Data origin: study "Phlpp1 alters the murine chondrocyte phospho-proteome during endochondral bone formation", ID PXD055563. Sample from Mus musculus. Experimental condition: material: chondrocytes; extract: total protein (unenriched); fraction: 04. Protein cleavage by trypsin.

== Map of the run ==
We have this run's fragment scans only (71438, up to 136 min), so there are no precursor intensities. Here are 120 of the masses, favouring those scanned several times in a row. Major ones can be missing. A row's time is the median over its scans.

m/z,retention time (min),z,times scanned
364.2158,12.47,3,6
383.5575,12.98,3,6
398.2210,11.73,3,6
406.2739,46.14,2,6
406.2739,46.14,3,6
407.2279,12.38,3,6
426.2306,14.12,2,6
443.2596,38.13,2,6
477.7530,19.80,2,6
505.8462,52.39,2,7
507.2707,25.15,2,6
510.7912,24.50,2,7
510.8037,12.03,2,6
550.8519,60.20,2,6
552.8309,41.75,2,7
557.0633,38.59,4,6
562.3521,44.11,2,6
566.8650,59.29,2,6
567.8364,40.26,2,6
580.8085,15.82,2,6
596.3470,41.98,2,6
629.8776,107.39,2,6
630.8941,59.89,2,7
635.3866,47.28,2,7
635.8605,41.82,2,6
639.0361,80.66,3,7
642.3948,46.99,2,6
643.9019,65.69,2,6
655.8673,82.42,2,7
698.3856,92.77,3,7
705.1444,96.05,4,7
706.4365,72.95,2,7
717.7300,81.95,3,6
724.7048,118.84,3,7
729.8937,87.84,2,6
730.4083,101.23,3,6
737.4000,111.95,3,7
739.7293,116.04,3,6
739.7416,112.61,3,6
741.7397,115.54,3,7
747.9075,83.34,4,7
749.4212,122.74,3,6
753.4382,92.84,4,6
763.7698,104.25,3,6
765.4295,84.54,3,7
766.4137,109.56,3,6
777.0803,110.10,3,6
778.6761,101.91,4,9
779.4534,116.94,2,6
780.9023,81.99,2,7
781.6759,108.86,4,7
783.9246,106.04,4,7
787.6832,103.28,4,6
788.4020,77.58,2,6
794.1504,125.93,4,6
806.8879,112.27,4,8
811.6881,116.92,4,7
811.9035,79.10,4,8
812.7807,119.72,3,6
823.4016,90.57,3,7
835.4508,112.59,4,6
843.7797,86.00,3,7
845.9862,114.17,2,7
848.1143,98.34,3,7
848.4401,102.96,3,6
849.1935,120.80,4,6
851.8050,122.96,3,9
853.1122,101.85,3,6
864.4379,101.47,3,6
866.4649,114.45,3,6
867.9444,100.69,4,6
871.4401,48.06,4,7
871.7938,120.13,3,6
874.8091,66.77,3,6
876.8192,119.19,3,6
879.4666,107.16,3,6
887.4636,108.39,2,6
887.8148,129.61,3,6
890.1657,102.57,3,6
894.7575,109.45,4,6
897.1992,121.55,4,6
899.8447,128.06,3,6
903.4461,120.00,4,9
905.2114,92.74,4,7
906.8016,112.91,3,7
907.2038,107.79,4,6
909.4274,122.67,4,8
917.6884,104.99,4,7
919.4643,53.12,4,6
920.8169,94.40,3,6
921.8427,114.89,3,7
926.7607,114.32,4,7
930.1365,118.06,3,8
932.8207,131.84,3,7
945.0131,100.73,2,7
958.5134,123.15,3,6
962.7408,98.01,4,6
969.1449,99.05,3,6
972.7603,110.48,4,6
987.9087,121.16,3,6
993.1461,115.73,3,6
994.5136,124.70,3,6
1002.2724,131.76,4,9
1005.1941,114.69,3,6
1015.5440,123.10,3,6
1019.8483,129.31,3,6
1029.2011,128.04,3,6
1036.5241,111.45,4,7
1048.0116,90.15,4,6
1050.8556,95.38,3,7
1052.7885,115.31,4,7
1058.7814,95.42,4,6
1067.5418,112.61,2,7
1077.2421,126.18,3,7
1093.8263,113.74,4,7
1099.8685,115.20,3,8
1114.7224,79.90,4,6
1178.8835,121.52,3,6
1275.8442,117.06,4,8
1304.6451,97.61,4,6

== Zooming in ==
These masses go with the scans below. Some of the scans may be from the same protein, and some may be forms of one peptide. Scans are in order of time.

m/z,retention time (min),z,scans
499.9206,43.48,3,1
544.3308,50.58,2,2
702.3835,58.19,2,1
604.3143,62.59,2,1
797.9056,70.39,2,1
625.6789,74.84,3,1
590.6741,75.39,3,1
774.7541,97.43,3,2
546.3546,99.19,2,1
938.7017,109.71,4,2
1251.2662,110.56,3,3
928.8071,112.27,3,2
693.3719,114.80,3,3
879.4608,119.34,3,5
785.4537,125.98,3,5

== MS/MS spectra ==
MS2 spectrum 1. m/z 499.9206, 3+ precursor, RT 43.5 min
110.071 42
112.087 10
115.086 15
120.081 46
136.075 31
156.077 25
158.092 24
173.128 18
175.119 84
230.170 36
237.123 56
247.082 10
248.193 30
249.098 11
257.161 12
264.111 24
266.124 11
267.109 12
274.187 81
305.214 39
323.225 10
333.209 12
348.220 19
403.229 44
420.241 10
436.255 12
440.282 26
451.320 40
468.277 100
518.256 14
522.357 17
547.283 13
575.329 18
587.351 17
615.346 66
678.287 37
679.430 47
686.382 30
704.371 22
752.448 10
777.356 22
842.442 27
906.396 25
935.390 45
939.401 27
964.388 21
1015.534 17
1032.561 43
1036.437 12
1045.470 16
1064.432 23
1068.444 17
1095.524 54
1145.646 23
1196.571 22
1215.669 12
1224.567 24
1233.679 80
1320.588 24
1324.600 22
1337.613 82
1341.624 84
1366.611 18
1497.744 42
Leading candidate: [TMTpro]-MREVC[Carbamidomethyl]DEVR, probability 0.99
Source protein: Serine hydroxymethyltransferase, mitochondrial (Shmt2, Q9CZN7)
Marked peaks: 175.119 (y1), 274.187 (y2), 403.229 (y3), 518.256 (y4), 678.287 (y5), 777.356 (y6), 906.396 (y7), 436.255 (b1), 1095.524 (b6), 1224.567 (b7), 158.092 (y1-NH3), 257.161 (y2-NH3), 1045.470 (y8-NH3), 575.329 (b2-NH3), 704.371 (b3-NH3), 1196.571 (a7), 1497.744 (precursor), 112.087 (imm. R-NH3), 305.214 (tag ion)

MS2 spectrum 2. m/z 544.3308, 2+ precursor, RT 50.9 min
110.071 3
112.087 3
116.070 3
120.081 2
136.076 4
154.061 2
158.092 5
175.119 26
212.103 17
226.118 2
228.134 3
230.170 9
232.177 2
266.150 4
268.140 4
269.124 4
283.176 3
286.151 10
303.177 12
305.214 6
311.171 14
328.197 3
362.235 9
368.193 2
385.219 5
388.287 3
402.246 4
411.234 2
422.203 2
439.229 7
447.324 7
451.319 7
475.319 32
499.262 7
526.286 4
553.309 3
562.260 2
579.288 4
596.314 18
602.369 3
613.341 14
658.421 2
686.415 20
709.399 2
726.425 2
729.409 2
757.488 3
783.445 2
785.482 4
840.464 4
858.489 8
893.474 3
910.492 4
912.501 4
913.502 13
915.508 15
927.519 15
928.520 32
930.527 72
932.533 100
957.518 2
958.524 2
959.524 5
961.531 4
Leading candidate: [TMTpro]-GLPNVQR, probability 0.99
Source protein: Isocitrate dehydrogenase [NADP] cytoplasmic (Idh1, O88844)
Marked peaks: 175.119 (y1), 303.177 (y2), 402.246 (y3), 613.341 (y5), 726.425 (y6), 362.235 (b1), 475.319 (b2), 686.415 (b4), 785.482 (b5), 158.092 (y1-NH3), 286.151 (y2-NH3), 385.219 (y3-NH3), 499.262 (y4-NH3), 596.314 (y5-NH3), 709.399 (y6-NH3), 447.324 (a2), 658.421 (a4), 757.488 (a5), 311.171 (int(PNV)), 439.229 (int(PNVQ)), 112.087 (imm. R-NH3), 305.214 (tag ion)

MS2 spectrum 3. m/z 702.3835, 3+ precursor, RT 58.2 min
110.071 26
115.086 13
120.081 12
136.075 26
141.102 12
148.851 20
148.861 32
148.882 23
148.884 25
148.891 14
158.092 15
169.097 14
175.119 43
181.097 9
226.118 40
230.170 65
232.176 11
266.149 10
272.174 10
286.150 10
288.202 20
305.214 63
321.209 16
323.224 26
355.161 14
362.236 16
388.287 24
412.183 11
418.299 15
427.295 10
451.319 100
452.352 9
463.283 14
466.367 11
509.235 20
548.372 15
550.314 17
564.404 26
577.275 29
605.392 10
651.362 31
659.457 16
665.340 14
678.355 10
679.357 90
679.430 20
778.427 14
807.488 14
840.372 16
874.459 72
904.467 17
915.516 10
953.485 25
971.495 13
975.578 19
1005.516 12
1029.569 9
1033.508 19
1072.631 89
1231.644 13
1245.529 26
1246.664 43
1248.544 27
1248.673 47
Leading candidate: [TMTpro]-GTSEPQEPPAQDLK[TMTpro], probability 0.99
Source protein: Breast cancer anti-estrogen resistance protein 1 (Bcar1, Q61140)
Marked peaks: 451.319 (y1), 564.404 (y2), 679.430 (y3), 807.488 (y4), 975.578 (y6), 1072.631 (y7), 362.236 (b1), 463.283 (b2), 550.314 (b3), 679.357 (b4), 904.467 (b6), 1033.508 (b7), 651.362 (a4), 1005.516 (a7), 266.149 (int(PPA)), 355.161 (int(EPQ)), 412.183 (int(PAQD)), 509.235 (int(PPAQD)), 305.214 (tag ion)

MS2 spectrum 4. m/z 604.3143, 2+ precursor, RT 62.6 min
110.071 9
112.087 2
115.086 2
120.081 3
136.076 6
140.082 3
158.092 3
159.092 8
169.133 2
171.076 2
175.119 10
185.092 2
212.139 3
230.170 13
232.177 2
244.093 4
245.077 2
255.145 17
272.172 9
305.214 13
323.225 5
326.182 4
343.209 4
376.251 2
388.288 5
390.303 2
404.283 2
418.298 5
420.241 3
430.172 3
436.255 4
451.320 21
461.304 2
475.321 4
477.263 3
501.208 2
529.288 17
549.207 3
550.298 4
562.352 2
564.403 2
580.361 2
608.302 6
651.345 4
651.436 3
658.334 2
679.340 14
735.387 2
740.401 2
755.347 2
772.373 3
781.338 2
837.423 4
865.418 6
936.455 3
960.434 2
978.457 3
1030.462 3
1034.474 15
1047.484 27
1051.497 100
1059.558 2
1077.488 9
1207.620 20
Leading candidate: [TMTpro]-MNEWAPR, probability 0.99
Source protein: PRKR-interacting protein 1 (Prkrip1, Q9CWV6)
Marked peaks: 175.119 (y1), 272.172 (y2), 343.209 (y3), 529.288 (y4), 658.334 (y5), 772.373 (y6), 436.255 (b1), 550.298 (b2), 679.340 (b3), 865.418 (b4), 936.455 (b5), 158.092 (y1-NH3), 255.145 (y2-NH3), 326.182 (y3-NH3), 755.347 (y6-NH3), 651.345 (a3), 837.423 (a4), 1207.620 (precursor), 430.172 (int(NEW)), 501.208 (int(NEWA)), 112.087 (imm. R-NH3), 159.092 (imm. W), 305.214 (tag ion)

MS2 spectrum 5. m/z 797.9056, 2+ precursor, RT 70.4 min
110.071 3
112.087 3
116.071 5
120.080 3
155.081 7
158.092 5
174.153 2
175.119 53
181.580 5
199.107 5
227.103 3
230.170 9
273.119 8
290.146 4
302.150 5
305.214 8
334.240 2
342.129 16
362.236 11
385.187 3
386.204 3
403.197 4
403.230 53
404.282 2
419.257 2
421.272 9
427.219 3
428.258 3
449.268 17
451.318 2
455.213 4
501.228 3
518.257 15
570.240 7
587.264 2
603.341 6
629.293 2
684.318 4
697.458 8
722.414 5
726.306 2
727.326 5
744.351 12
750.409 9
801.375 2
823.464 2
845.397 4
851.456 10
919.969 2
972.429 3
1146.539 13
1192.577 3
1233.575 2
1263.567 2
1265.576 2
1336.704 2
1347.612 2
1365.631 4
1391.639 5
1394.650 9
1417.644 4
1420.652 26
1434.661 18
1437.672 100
Leading candidate: [TMTpro]-GSPGFTPEDLDR, probability 0.99
Source protein: Breast cancer anti-estrogen resistance protein 1 (Bcar1, Q61140)
Marked peaks: 175.119 (y1), 290.146 (y2), 403.230 (y3), 518.257 (y4), 744.351 (y6), 845.397 (y7), 1146.539 (y10), 1233.575 (y11), 362.236 (b1), 449.268 (b2), 603.341 (b4), 750.409 (b5), 851.456 (b6), 1192.577 (b9), 158.092 (y1-NH3), 273.119 (y2-NH3), 386.204 (y3-NH3), 501.228 (y4-NH3), 629.293 (y5-H2O), 727.326 (y6-NH3), 334.240 (a1), 421.272 (a2), 722.414 (a5), 823.464 (a6), 155.081 (int(PG)), 199.107 (int(TP)), 227.103 (int(PE)), 302.150 (int(PGF)), 342.129 (int(PED)), 403.197 (int(PGFT)), 455.213 (int(PEDL)), 570.240 (int(PEDLD)), 112.087 (imm. R-NH3), 120.080 (imm. F), 305.214 (tag ion)

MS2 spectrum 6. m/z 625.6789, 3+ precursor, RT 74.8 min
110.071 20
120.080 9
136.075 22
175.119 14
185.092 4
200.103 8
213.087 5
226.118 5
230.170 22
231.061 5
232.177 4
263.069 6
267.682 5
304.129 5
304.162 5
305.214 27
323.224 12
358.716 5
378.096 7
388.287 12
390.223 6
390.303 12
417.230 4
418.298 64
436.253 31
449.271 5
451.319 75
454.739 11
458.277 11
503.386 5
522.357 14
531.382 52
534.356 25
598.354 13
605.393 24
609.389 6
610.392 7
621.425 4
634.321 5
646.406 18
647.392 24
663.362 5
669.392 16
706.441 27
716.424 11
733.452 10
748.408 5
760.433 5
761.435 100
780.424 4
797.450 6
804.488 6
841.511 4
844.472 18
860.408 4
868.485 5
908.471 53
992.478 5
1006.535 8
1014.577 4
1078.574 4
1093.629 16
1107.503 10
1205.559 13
Leading candidate: [TMTpro]-LIDDM[Oxidation]VAQAM[Oxidation]K[TMTpro], probability 0.99
Source protein: Isocitrate dehydrogenase [NADP] cytoplasmic (Idh1, O88844)
Marked peaks: 451.319 (y1), 598.354 (y2), 669.392 (y3), 797.450 (y4), 868.485 (y5), 418.298 (b1), 531.382 (b2), 646.406 (b3), 761.435 (b4), 908.471 (b5), 1078.574 (b7), 534.356 (y2-CH4SO), 605.393 (y3-CH4SO), 733.452 (y4-CH4SO), 780.424 (y4-NH3), 804.488 (y5-CH4SO), 844.472 (b5-CH4SO), 1014.577 (b7-CH4SO), 390.303 (a1), 503.386 (a2), 200.103 (int(AQ)), 231.061 (int(DD)), 263.069 (int(DM[Oxidation])), 378.096 (int(DDM[Oxidation])), 305.214 (tag ion)

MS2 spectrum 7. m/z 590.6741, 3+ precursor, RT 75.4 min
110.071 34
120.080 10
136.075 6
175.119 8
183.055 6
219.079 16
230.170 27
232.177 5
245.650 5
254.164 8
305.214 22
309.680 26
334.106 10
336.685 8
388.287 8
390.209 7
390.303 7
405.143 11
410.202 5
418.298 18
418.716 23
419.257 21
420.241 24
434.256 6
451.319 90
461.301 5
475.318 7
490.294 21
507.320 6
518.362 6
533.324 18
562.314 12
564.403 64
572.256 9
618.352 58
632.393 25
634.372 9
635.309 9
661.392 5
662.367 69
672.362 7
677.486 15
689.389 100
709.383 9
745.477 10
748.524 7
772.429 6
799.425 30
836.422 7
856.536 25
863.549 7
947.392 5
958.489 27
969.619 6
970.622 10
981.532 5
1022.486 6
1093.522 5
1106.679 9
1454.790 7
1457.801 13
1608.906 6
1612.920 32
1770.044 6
Leading candidate: [TMTpro]-NAQAM[Oxidation]ADALLK[TMTpro], probability 0.99
Source protein: Serine hydroxymethyltransferase, mitochondrial (Shmt2, Q9CZN7)
Marked peaks: 451.319 (y1), 564.403 (y2), 677.486 (y3), 748.524 (y4), 863.549 (y5), 419.257 (b1), 490.294 (b2), 618.352 (b3), 689.389 (b4), 836.422 (b5), 1022.486 (b7), 1093.522 (b8), 672.362 (b4-NH3), 772.429 (b5-CH4SO), 958.489 (b7-CH4SO), 661.392 (a4), 334.106 (int(M[Oxidation]AD)), 405.143 (int(AM[Oxidation]AD)), 305.214 (tag ion)
Probable co-eluting peptide: [TMTpro]-LVDLEEEGTSQSR [z=3] - 175.119 (y1), 390.209 (y3), 632.393 (b3), 635.309 (y6), 745.477 (b4)

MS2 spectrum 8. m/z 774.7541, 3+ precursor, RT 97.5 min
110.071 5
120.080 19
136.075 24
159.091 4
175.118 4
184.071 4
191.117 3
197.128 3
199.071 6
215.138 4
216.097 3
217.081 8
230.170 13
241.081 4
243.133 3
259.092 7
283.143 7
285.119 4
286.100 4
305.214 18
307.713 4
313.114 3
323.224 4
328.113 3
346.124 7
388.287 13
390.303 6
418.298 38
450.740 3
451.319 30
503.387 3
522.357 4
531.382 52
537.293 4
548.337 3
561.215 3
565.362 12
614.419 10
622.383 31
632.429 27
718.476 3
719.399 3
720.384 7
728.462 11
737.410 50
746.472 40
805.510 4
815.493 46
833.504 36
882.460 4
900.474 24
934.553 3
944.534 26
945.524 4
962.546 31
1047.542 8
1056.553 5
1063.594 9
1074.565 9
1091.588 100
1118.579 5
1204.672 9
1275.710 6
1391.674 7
Leading candidate: [TMTpro]-LITNSEEIAFYN[Deamidated]GNK[TMTpro], probability 0.99
Source protein: ATP-binding cassette sub-family D member 3 (Abcd3, P55096)
Marked peaks: 451.319 (y1), 565.362 (y2), 622.383 (y3), 737.410 (y4), 900.474 (y5), 450.740 (y5²⁺), 1047.542 (y6), 1118.579 (y7), 418.298 (b1), 531.382 (b2), 632.429 (b3), 746.472 (b4), 833.504 (b5), 962.546 (b6), 1091.588 (b7), 1204.672 (b8), 1275.710 (b9), 548.337 (y2-NH3), 719.399 (y4-H2O), 720.384 (y4-NH3), 614.419 (b3-H2O), 728.462 (b4-H2O), 815.493 (b5-H2O), 944.534 (b6-H2O), 945.524 (b6-NH3), 1074.565 (b7-NH3), 390.303 (a1), 503.387 (a2), 718.476 (a4), 805.510 (a5), 934.553 (a6), 1063.594 (a7), 197.128 (int(IT-H2O)), 199.071 (int(SE-H2O)), 215.138 (int(IT)), 216.097 (int(TN)), 217.081 (int(SE)), 241.081 (int(EE-H2O)), 243.133 (int(EI)), 259.092 (int(EE)), 328.113 (int(SEE-H2O)), 346.124 (int(SEE)), 120.080 (imm. F), 136.075 (imm. Y), 305.214 (tag ion)

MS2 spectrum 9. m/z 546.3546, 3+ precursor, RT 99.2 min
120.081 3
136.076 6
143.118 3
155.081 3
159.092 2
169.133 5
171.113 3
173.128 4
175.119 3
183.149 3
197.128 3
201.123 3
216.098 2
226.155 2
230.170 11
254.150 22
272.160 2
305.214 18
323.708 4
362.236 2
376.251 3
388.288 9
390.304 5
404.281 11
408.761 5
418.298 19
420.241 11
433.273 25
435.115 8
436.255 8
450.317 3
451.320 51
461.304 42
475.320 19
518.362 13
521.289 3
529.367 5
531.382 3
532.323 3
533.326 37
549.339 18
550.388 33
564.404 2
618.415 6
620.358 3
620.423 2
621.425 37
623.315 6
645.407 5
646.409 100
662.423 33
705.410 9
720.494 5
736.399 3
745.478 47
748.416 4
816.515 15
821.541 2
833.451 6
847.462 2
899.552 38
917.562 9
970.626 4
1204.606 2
Leading candidate: [TMTpro]-DLIVATVAVK[TMTpro], probability 0.99
Source protein: Bifunctional purine biosynthesis protein ATIC (Atic, Q9CWJ9)
Marked peaks: 451.320 (y1), 550.388 (y2), 621.425 (y3), 720.494 (y4), 821.541 (y5), 420.241 (b1), 533.326 (b2), 646.409 (b3), 745.478 (b4), 816.515 (b5), 917.562 (b6), 899.552 (b6-H2O), 618.415 (a3), 143.118 (int(VA-CO)), 171.113 (int(VA)), 173.128 (int(TV-CO)), 201.123 (int(TV)), 254.150 (int(VAT-H2O)), 272.160 (int(VAT)), 305.214 (tag ion)

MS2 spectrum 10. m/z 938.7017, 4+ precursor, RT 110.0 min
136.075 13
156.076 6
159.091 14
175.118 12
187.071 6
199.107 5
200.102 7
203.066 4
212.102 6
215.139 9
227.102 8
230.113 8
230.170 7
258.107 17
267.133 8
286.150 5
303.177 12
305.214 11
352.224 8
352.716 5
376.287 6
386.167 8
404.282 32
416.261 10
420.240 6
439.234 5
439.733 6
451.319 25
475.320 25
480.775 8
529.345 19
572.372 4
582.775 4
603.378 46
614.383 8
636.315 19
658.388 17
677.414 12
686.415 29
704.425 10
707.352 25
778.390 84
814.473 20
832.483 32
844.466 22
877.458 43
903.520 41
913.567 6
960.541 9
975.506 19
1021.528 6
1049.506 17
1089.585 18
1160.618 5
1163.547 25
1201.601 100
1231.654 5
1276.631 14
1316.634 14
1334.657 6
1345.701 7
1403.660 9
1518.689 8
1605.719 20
Leading candidate: [TMTpro]-VAQTQAGEAAGGWTGQESLSDSDPEMWELLQR, probability 0.99
Source protein: Serine hydroxymethyltransferase, mitochondrial (Shmt2, Q9CZN7)
Marked peaks: 175.118 (y1), 303.177 (y2), 416.261 (y3), 529.345 (y4), 658.388 (y5), 844.466 (y6), 975.506 (y7), 1201.601 (y9), 1316.634 (y10), 1403.660 (y11), 1518.689 (y12), 1605.719 (y13), 404.282 (b1), 475.320 (b2), 603.378 (b3), 704.425 (b4), 832.483 (b5), 903.520 (b6), 960.541 (b7), 1089.585 (b8), 1160.618 (b9), 1231.654 (b10), 1345.701 (b12), 286.150 (y2-NH3), 686.415 (b4-H2O), 814.473 (b5-H2O), 376.287 (a1), 187.071 (int(GE)), 199.107 (int(PE-CO)), 200.102 (int(AQ)), 203.066 (int(SD)), 212.102 (int(QT-H2O)), 227.102 (int(PE)), 230.113 (int(QT)), 258.107 (int(QE)), 386.167 (int(QAGE)), 159.091 (imm. W), 305.214 (tag ion)

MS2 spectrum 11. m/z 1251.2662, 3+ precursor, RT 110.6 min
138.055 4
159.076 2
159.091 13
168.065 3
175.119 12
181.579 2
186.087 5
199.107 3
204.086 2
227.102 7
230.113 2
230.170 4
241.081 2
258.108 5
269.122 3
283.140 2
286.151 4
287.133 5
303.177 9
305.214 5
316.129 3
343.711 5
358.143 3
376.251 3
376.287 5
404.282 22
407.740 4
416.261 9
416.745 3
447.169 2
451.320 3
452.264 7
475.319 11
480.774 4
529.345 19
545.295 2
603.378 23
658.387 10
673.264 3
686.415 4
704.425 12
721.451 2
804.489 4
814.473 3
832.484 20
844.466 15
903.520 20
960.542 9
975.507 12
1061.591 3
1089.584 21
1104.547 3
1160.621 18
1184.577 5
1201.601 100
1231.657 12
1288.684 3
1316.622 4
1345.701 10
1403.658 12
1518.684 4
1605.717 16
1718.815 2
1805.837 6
The same neutral mass as scan 10, at another charge. The peaks in common include that scan's y5, y6, y7, y9, y10, y11, y12 and y13.
Leading candidate: [TMTpro]-VAQTQAGEAAGGWTGQESLSDSDPEMWELLQR, probability 0.99
Source protein: Serine hydroxymethyltransferase, mitochondrial (Shmt2, Q9CZN7)
Marked peaks: 175.119 (y1), 303.177 (y2), 416.261 (y3), 529.345 (y4), 658.387 (y5), 844.466 (y6), 975.507 (y7), 1104.547 (y8), 1201.601 (y9), 1316.622 (y10), 1403.658 (y11), 1518.684 (y12), 1605.717 (y13), 1718.815 (y14), 1805.837 (y15), 404.282 (b1), 475.319 (b2), 603.378 (b3), 704.425 (b4), 832.484 (b5), 903.520 (b6), 960.542 (b7), 1089.584 (b8), 1160.621 (b9), 1231.657 (b10), 1288.684 (b11), 1345.701 (b12), 286.151 (y2-NH3), 1184.577 (y9-NH3), 686.415 (b4-H2O), 814.473 (b5-H2O), 376.287 (a1), 804.489 (a5), 1061.591 (a8), 159.076 (int(TG)), 186.087 (int(GQ)), 199.107 (int(PE-CO)), 227.102 (int(PE)), 230.113 (int(QT)), 258.108 (int(QE)), 269.122 (int(TGQ-H2O)), 287.133 (int(TGQ)), 316.129 (int(WE)), 358.143 (int(PEM)), 447.169 (int(EMW)), 673.264 (int(PEMWE)), 159.091 (imm. W), 305.214 (tag ion)

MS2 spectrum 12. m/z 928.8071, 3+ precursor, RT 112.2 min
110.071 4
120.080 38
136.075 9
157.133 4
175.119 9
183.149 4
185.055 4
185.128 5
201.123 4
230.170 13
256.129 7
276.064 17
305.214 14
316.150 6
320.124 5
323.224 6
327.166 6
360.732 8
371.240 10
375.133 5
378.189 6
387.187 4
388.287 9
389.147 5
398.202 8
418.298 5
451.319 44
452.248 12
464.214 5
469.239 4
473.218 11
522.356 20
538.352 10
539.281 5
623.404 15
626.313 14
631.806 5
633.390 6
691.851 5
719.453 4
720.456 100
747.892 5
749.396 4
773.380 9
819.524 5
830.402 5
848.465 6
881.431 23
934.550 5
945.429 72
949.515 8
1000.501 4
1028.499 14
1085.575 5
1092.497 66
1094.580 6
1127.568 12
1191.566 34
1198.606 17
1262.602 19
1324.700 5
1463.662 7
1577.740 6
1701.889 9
Leading candidate: [TMTpro]-M[Oxidation]SSFGDFVALSDIC[Carbamidomethyl]DVPTAK[TMTpro], probability 0.99
Source protein: Bifunctional purine biosynthesis protein ATIC (Atic, Q9CWJ9)
Marked peaks: 451.319 (y1), 522.356 (y2), 623.404 (y3), 720.456 (y4), 360.732 (y4²⁺), 819.524 (y5), 934.550 (y6), 1094.580 (y7), 452.248 (b1), 539.281 (b2), 626.313 (b3), 773.380 (b4), 830.402 (b5), 945.429 (b6), 1092.497 (b7), 1191.566 (b8), 1262.602 (b9), 1577.740 (b12), 881.431 (b6-CH4SO), 1028.499 (b7-CH4SO), 1127.568 (b8-CH4SO), 1198.606 (b9-CH4SO), 157.133 (int(AL-CO)), 185.128 (int(AL)), 201.123 (int(LS)), 276.064 (int(C[Carbamidomethyl]D)), 316.150 (int(LSD)), 320.124 (int(FGD)), 375.133 (int(C[Carbamidomethyl]DV)), 387.187 (int(ALSD)), 389.147 (int(DIC[Carbamidomethyl])), 120.080 (imm. F), 305.214 (tag ion)

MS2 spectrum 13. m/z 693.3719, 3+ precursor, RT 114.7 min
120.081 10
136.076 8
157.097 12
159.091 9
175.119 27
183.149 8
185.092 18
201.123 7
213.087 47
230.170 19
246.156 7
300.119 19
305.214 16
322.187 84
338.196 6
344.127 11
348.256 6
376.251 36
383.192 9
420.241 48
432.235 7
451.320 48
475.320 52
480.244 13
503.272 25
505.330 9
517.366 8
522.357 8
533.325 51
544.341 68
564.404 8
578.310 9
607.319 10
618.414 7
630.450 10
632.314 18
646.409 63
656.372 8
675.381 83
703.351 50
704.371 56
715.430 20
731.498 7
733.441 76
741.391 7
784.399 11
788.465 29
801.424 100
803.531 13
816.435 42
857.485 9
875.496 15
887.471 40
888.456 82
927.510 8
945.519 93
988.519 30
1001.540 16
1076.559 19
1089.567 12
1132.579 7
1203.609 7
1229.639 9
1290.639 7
Leading candidate: [TMTpro]-DILSPDMISPPLGDFR selected as M+1, probability 0.99
Source protein: Cdc42 effector protein 3 (Cdc42ep3, Q9CQC5)
Marked peaks: 175.119 (y1), 322.187 (y2), 607.319 (y5), 704.371 (y6), 801.424 (y7), 888.456 (y8), 1001.540 (y9), 1132.579 (y10), 420.241 (b1), 533.325 (b2), 646.409 (b3), 733.441 (b4), 945.519 (b6), 1076.559 (b7), 784.399 (y7-NH3), 715.430 (b4-H2O), 927.510 (b6-H2O), 505.330 (a2), 618.414 (a3), 157.097 (int(SP-CO)), 185.092 (int(SP)), 201.123 (int(LS)), 213.087 (int(PD)), 300.119 (int(SPD)), 344.127 (int(PDM)), 383.192 (int(PLGD)), 480.244 (int(PPLGD)), 120.081 (imm. F), 305.214 (tag ion)

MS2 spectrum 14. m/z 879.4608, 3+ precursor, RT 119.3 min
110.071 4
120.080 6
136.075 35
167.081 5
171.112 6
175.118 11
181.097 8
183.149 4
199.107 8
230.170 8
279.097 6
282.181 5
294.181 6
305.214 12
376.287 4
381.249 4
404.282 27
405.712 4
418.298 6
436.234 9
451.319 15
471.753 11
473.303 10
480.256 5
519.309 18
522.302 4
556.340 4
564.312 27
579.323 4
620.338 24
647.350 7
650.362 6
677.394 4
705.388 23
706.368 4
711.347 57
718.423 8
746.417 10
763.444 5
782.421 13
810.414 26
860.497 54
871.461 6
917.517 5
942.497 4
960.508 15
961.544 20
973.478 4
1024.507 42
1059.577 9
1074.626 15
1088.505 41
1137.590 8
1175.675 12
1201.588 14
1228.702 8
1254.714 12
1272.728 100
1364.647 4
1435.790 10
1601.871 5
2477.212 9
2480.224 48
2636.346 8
Leading candidate: [TMTpro]-VC[Carbamidomethyl]M[Oxidation]VYDLYPTLTPLAVAYAR, probability 0.99
Source protein: Bifunctional purine biosynthesis protein ATIC (Atic, Q9CWJ9)
Marked peaks: 175.118 (y1), 480.256 (y4), 579.323 (y5), 650.362 (y6), 763.444 (y7), 860.497 (y8), 961.544 (y9), 1074.626 (y10), 1175.675 (y11), 1272.728 (y12), 1435.790 (y13), 404.282 (b1), 564.312 (b2), 711.347 (b3), 810.414 (b4), 973.478 (b5), 1088.505 (b6), 1201.588 (b7), 1364.647 (b8), 746.417 (y7-NH3), 1254.714 (y12-H2O), 647.350 (b3-CH4SO), 1024.507 (b6-CH4SO), 1137.590 (b7-CH4SO), 376.287 (a1), 782.421 (a4), 171.112 (int(AV)), 181.097 (int(PT-H2O)), 199.107 (int(PT)), 279.097 (int(YD)), 282.181 (int(PLA)), 381.249 (int(PLAV)), 136.075 (imm. Y), 305.214 (tag ion)

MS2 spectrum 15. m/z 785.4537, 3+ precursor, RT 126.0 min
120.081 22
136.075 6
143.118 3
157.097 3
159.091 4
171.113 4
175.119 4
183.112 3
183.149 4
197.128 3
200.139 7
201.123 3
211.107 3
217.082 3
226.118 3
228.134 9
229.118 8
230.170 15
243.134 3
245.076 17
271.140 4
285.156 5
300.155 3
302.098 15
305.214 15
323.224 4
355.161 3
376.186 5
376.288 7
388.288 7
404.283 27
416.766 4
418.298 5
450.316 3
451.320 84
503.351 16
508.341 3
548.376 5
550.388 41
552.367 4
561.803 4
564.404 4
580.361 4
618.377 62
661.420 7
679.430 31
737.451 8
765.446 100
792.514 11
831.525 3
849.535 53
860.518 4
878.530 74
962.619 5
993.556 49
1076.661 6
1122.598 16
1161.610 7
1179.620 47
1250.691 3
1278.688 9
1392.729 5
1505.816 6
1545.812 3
Leading candidate: [TMTpro]-VVDFIDEGVNIGLEVK[TMTpro], probability 0.99
Source protein: Serine hydroxymethyltransferase, mitochondrial (Shmt2, Q9CZN7)
Marked peaks: 451.320 (y1), 550.388 (y2), 679.430 (y3), 792.514 (y4), 849.535 (y5), 962.619 (y6), 1076.661 (y7), 404.283 (b1), 503.351 (b2), 618.377 (b3), 765.446 (b4), 878.530 (b5), 993.556 (b6), 1122.598 (b7), 1179.620 (b8), 1278.688 (b9), 1392.729 (b10), 1505.816 (b11), 661.420 (y3-H2O), 831.525 (y5-H2O), 860.518 (b5-H2O), 1161.610 (b8-H2O), 1545.812 (b12-NH3), 376.288 (a1), 737.451 (a4), 1250.691 (a9), 143.118 (int(IG-CO)), 157.097 (int(GV)), 171.113 (int(IG)), 200.139 (int(NI-CO)), 201.123 (int(ID-CO)), 217.082 (int(DE-CO)), 228.134 (int(NI)), 229.118 (int(ID)), 243.134 (int(LE)), 245.076 (int(DE)), 271.140 (int(GVN)), 285.156 (int(NIG)), 300.155 (int(GLE)), 302.098 (int(DEG)), 376.186 (int(DFI)), 120.081 (imm. F), 305.214 (tag ion)

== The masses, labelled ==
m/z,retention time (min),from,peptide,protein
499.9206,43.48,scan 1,[TMTpro]-MREVC[Carbamidomethyl]DEVR,Shmt2
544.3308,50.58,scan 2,[TMTpro]-GLPNVQR,Idh1
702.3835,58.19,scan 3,[TMTpro]-GTSEPQEPPAQDLK[TMTpro],Bcar1
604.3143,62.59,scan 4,[TMTpro]-MNEWAPR,Prkrip1
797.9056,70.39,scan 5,[TMTpro]-GSPGFTPEDLDR,Bcar1
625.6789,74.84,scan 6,[TMTpro]-LIDDM[Oxidation]VAQAM[Oxidation]K[TMTpro],Idh1
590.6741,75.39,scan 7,[TMTpro]-NAQAM[Oxidation]ADALLK[TMTpro],Shmt2
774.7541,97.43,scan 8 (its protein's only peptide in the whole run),[TMTpro]-LITNSEEIAFYN[Deamidated]GNK[TMTpro],Abcd3 (rests on one peptide)
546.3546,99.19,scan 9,[TMTpro]-DLIVATVAVK[TMTpro],Atic
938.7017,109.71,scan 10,[TMTpro]-VAQTQAGEAAGGWTGQESLSDSDPEMWELLQR,Shmt2
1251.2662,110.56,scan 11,[TMTpro]-VAQTQAGEAAGGWTGQESLSDSDPEMWELLQR,Shmt2
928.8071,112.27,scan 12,[TMTpro]-M[Oxidation]SSFGDFVALSDIC[Carbamidomethyl]DVPTAK[TMTpro],Atic
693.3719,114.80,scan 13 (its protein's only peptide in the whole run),[TMTpro]-DILSPDMISPPLGDFR selected as M+1,Cdc42ep3 (rests on one peptide)
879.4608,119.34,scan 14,[TMTpro]-VC[Carbamidomethyl]M[Oxidation]VYDLYPTLTPLAVAYAR,Atic
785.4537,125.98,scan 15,[TMTpro]-VVDFIDEGVNIGLEVK[TMTpro],Shmt2

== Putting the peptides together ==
- Scans 1, 7, 10, 11 and 15: 4 peptides of Serine hydroxymethyltransferase, mitochondrial (Shmt2, Q9CZN7). These scans cover residues 31-62, 237-245, 357-367 and 444-459 of its 504 residues.
- Scans 2 and 6: 2 peptides of Isocitrate dehydrogenase [NADP] cytoplasmic (Idh1, O88844). These scans cover residues 250-260 and 382-388 of its 414 residues.
- Scans 3 and 5: 2 peptides of Breast cancer anti-estrogen resistance protein 1 (Bcar1, Q61140). These scans cover residues 496-509 and 571-582 of its 874 residues.
- Scans 9, 12 and 14: 3 peptides of Bifunctional purine biosynthesis protein ATIC (Atic, Q9CWJ9). These scans cover residues 286-305, 312-331 and 417-426 of its 592 residues.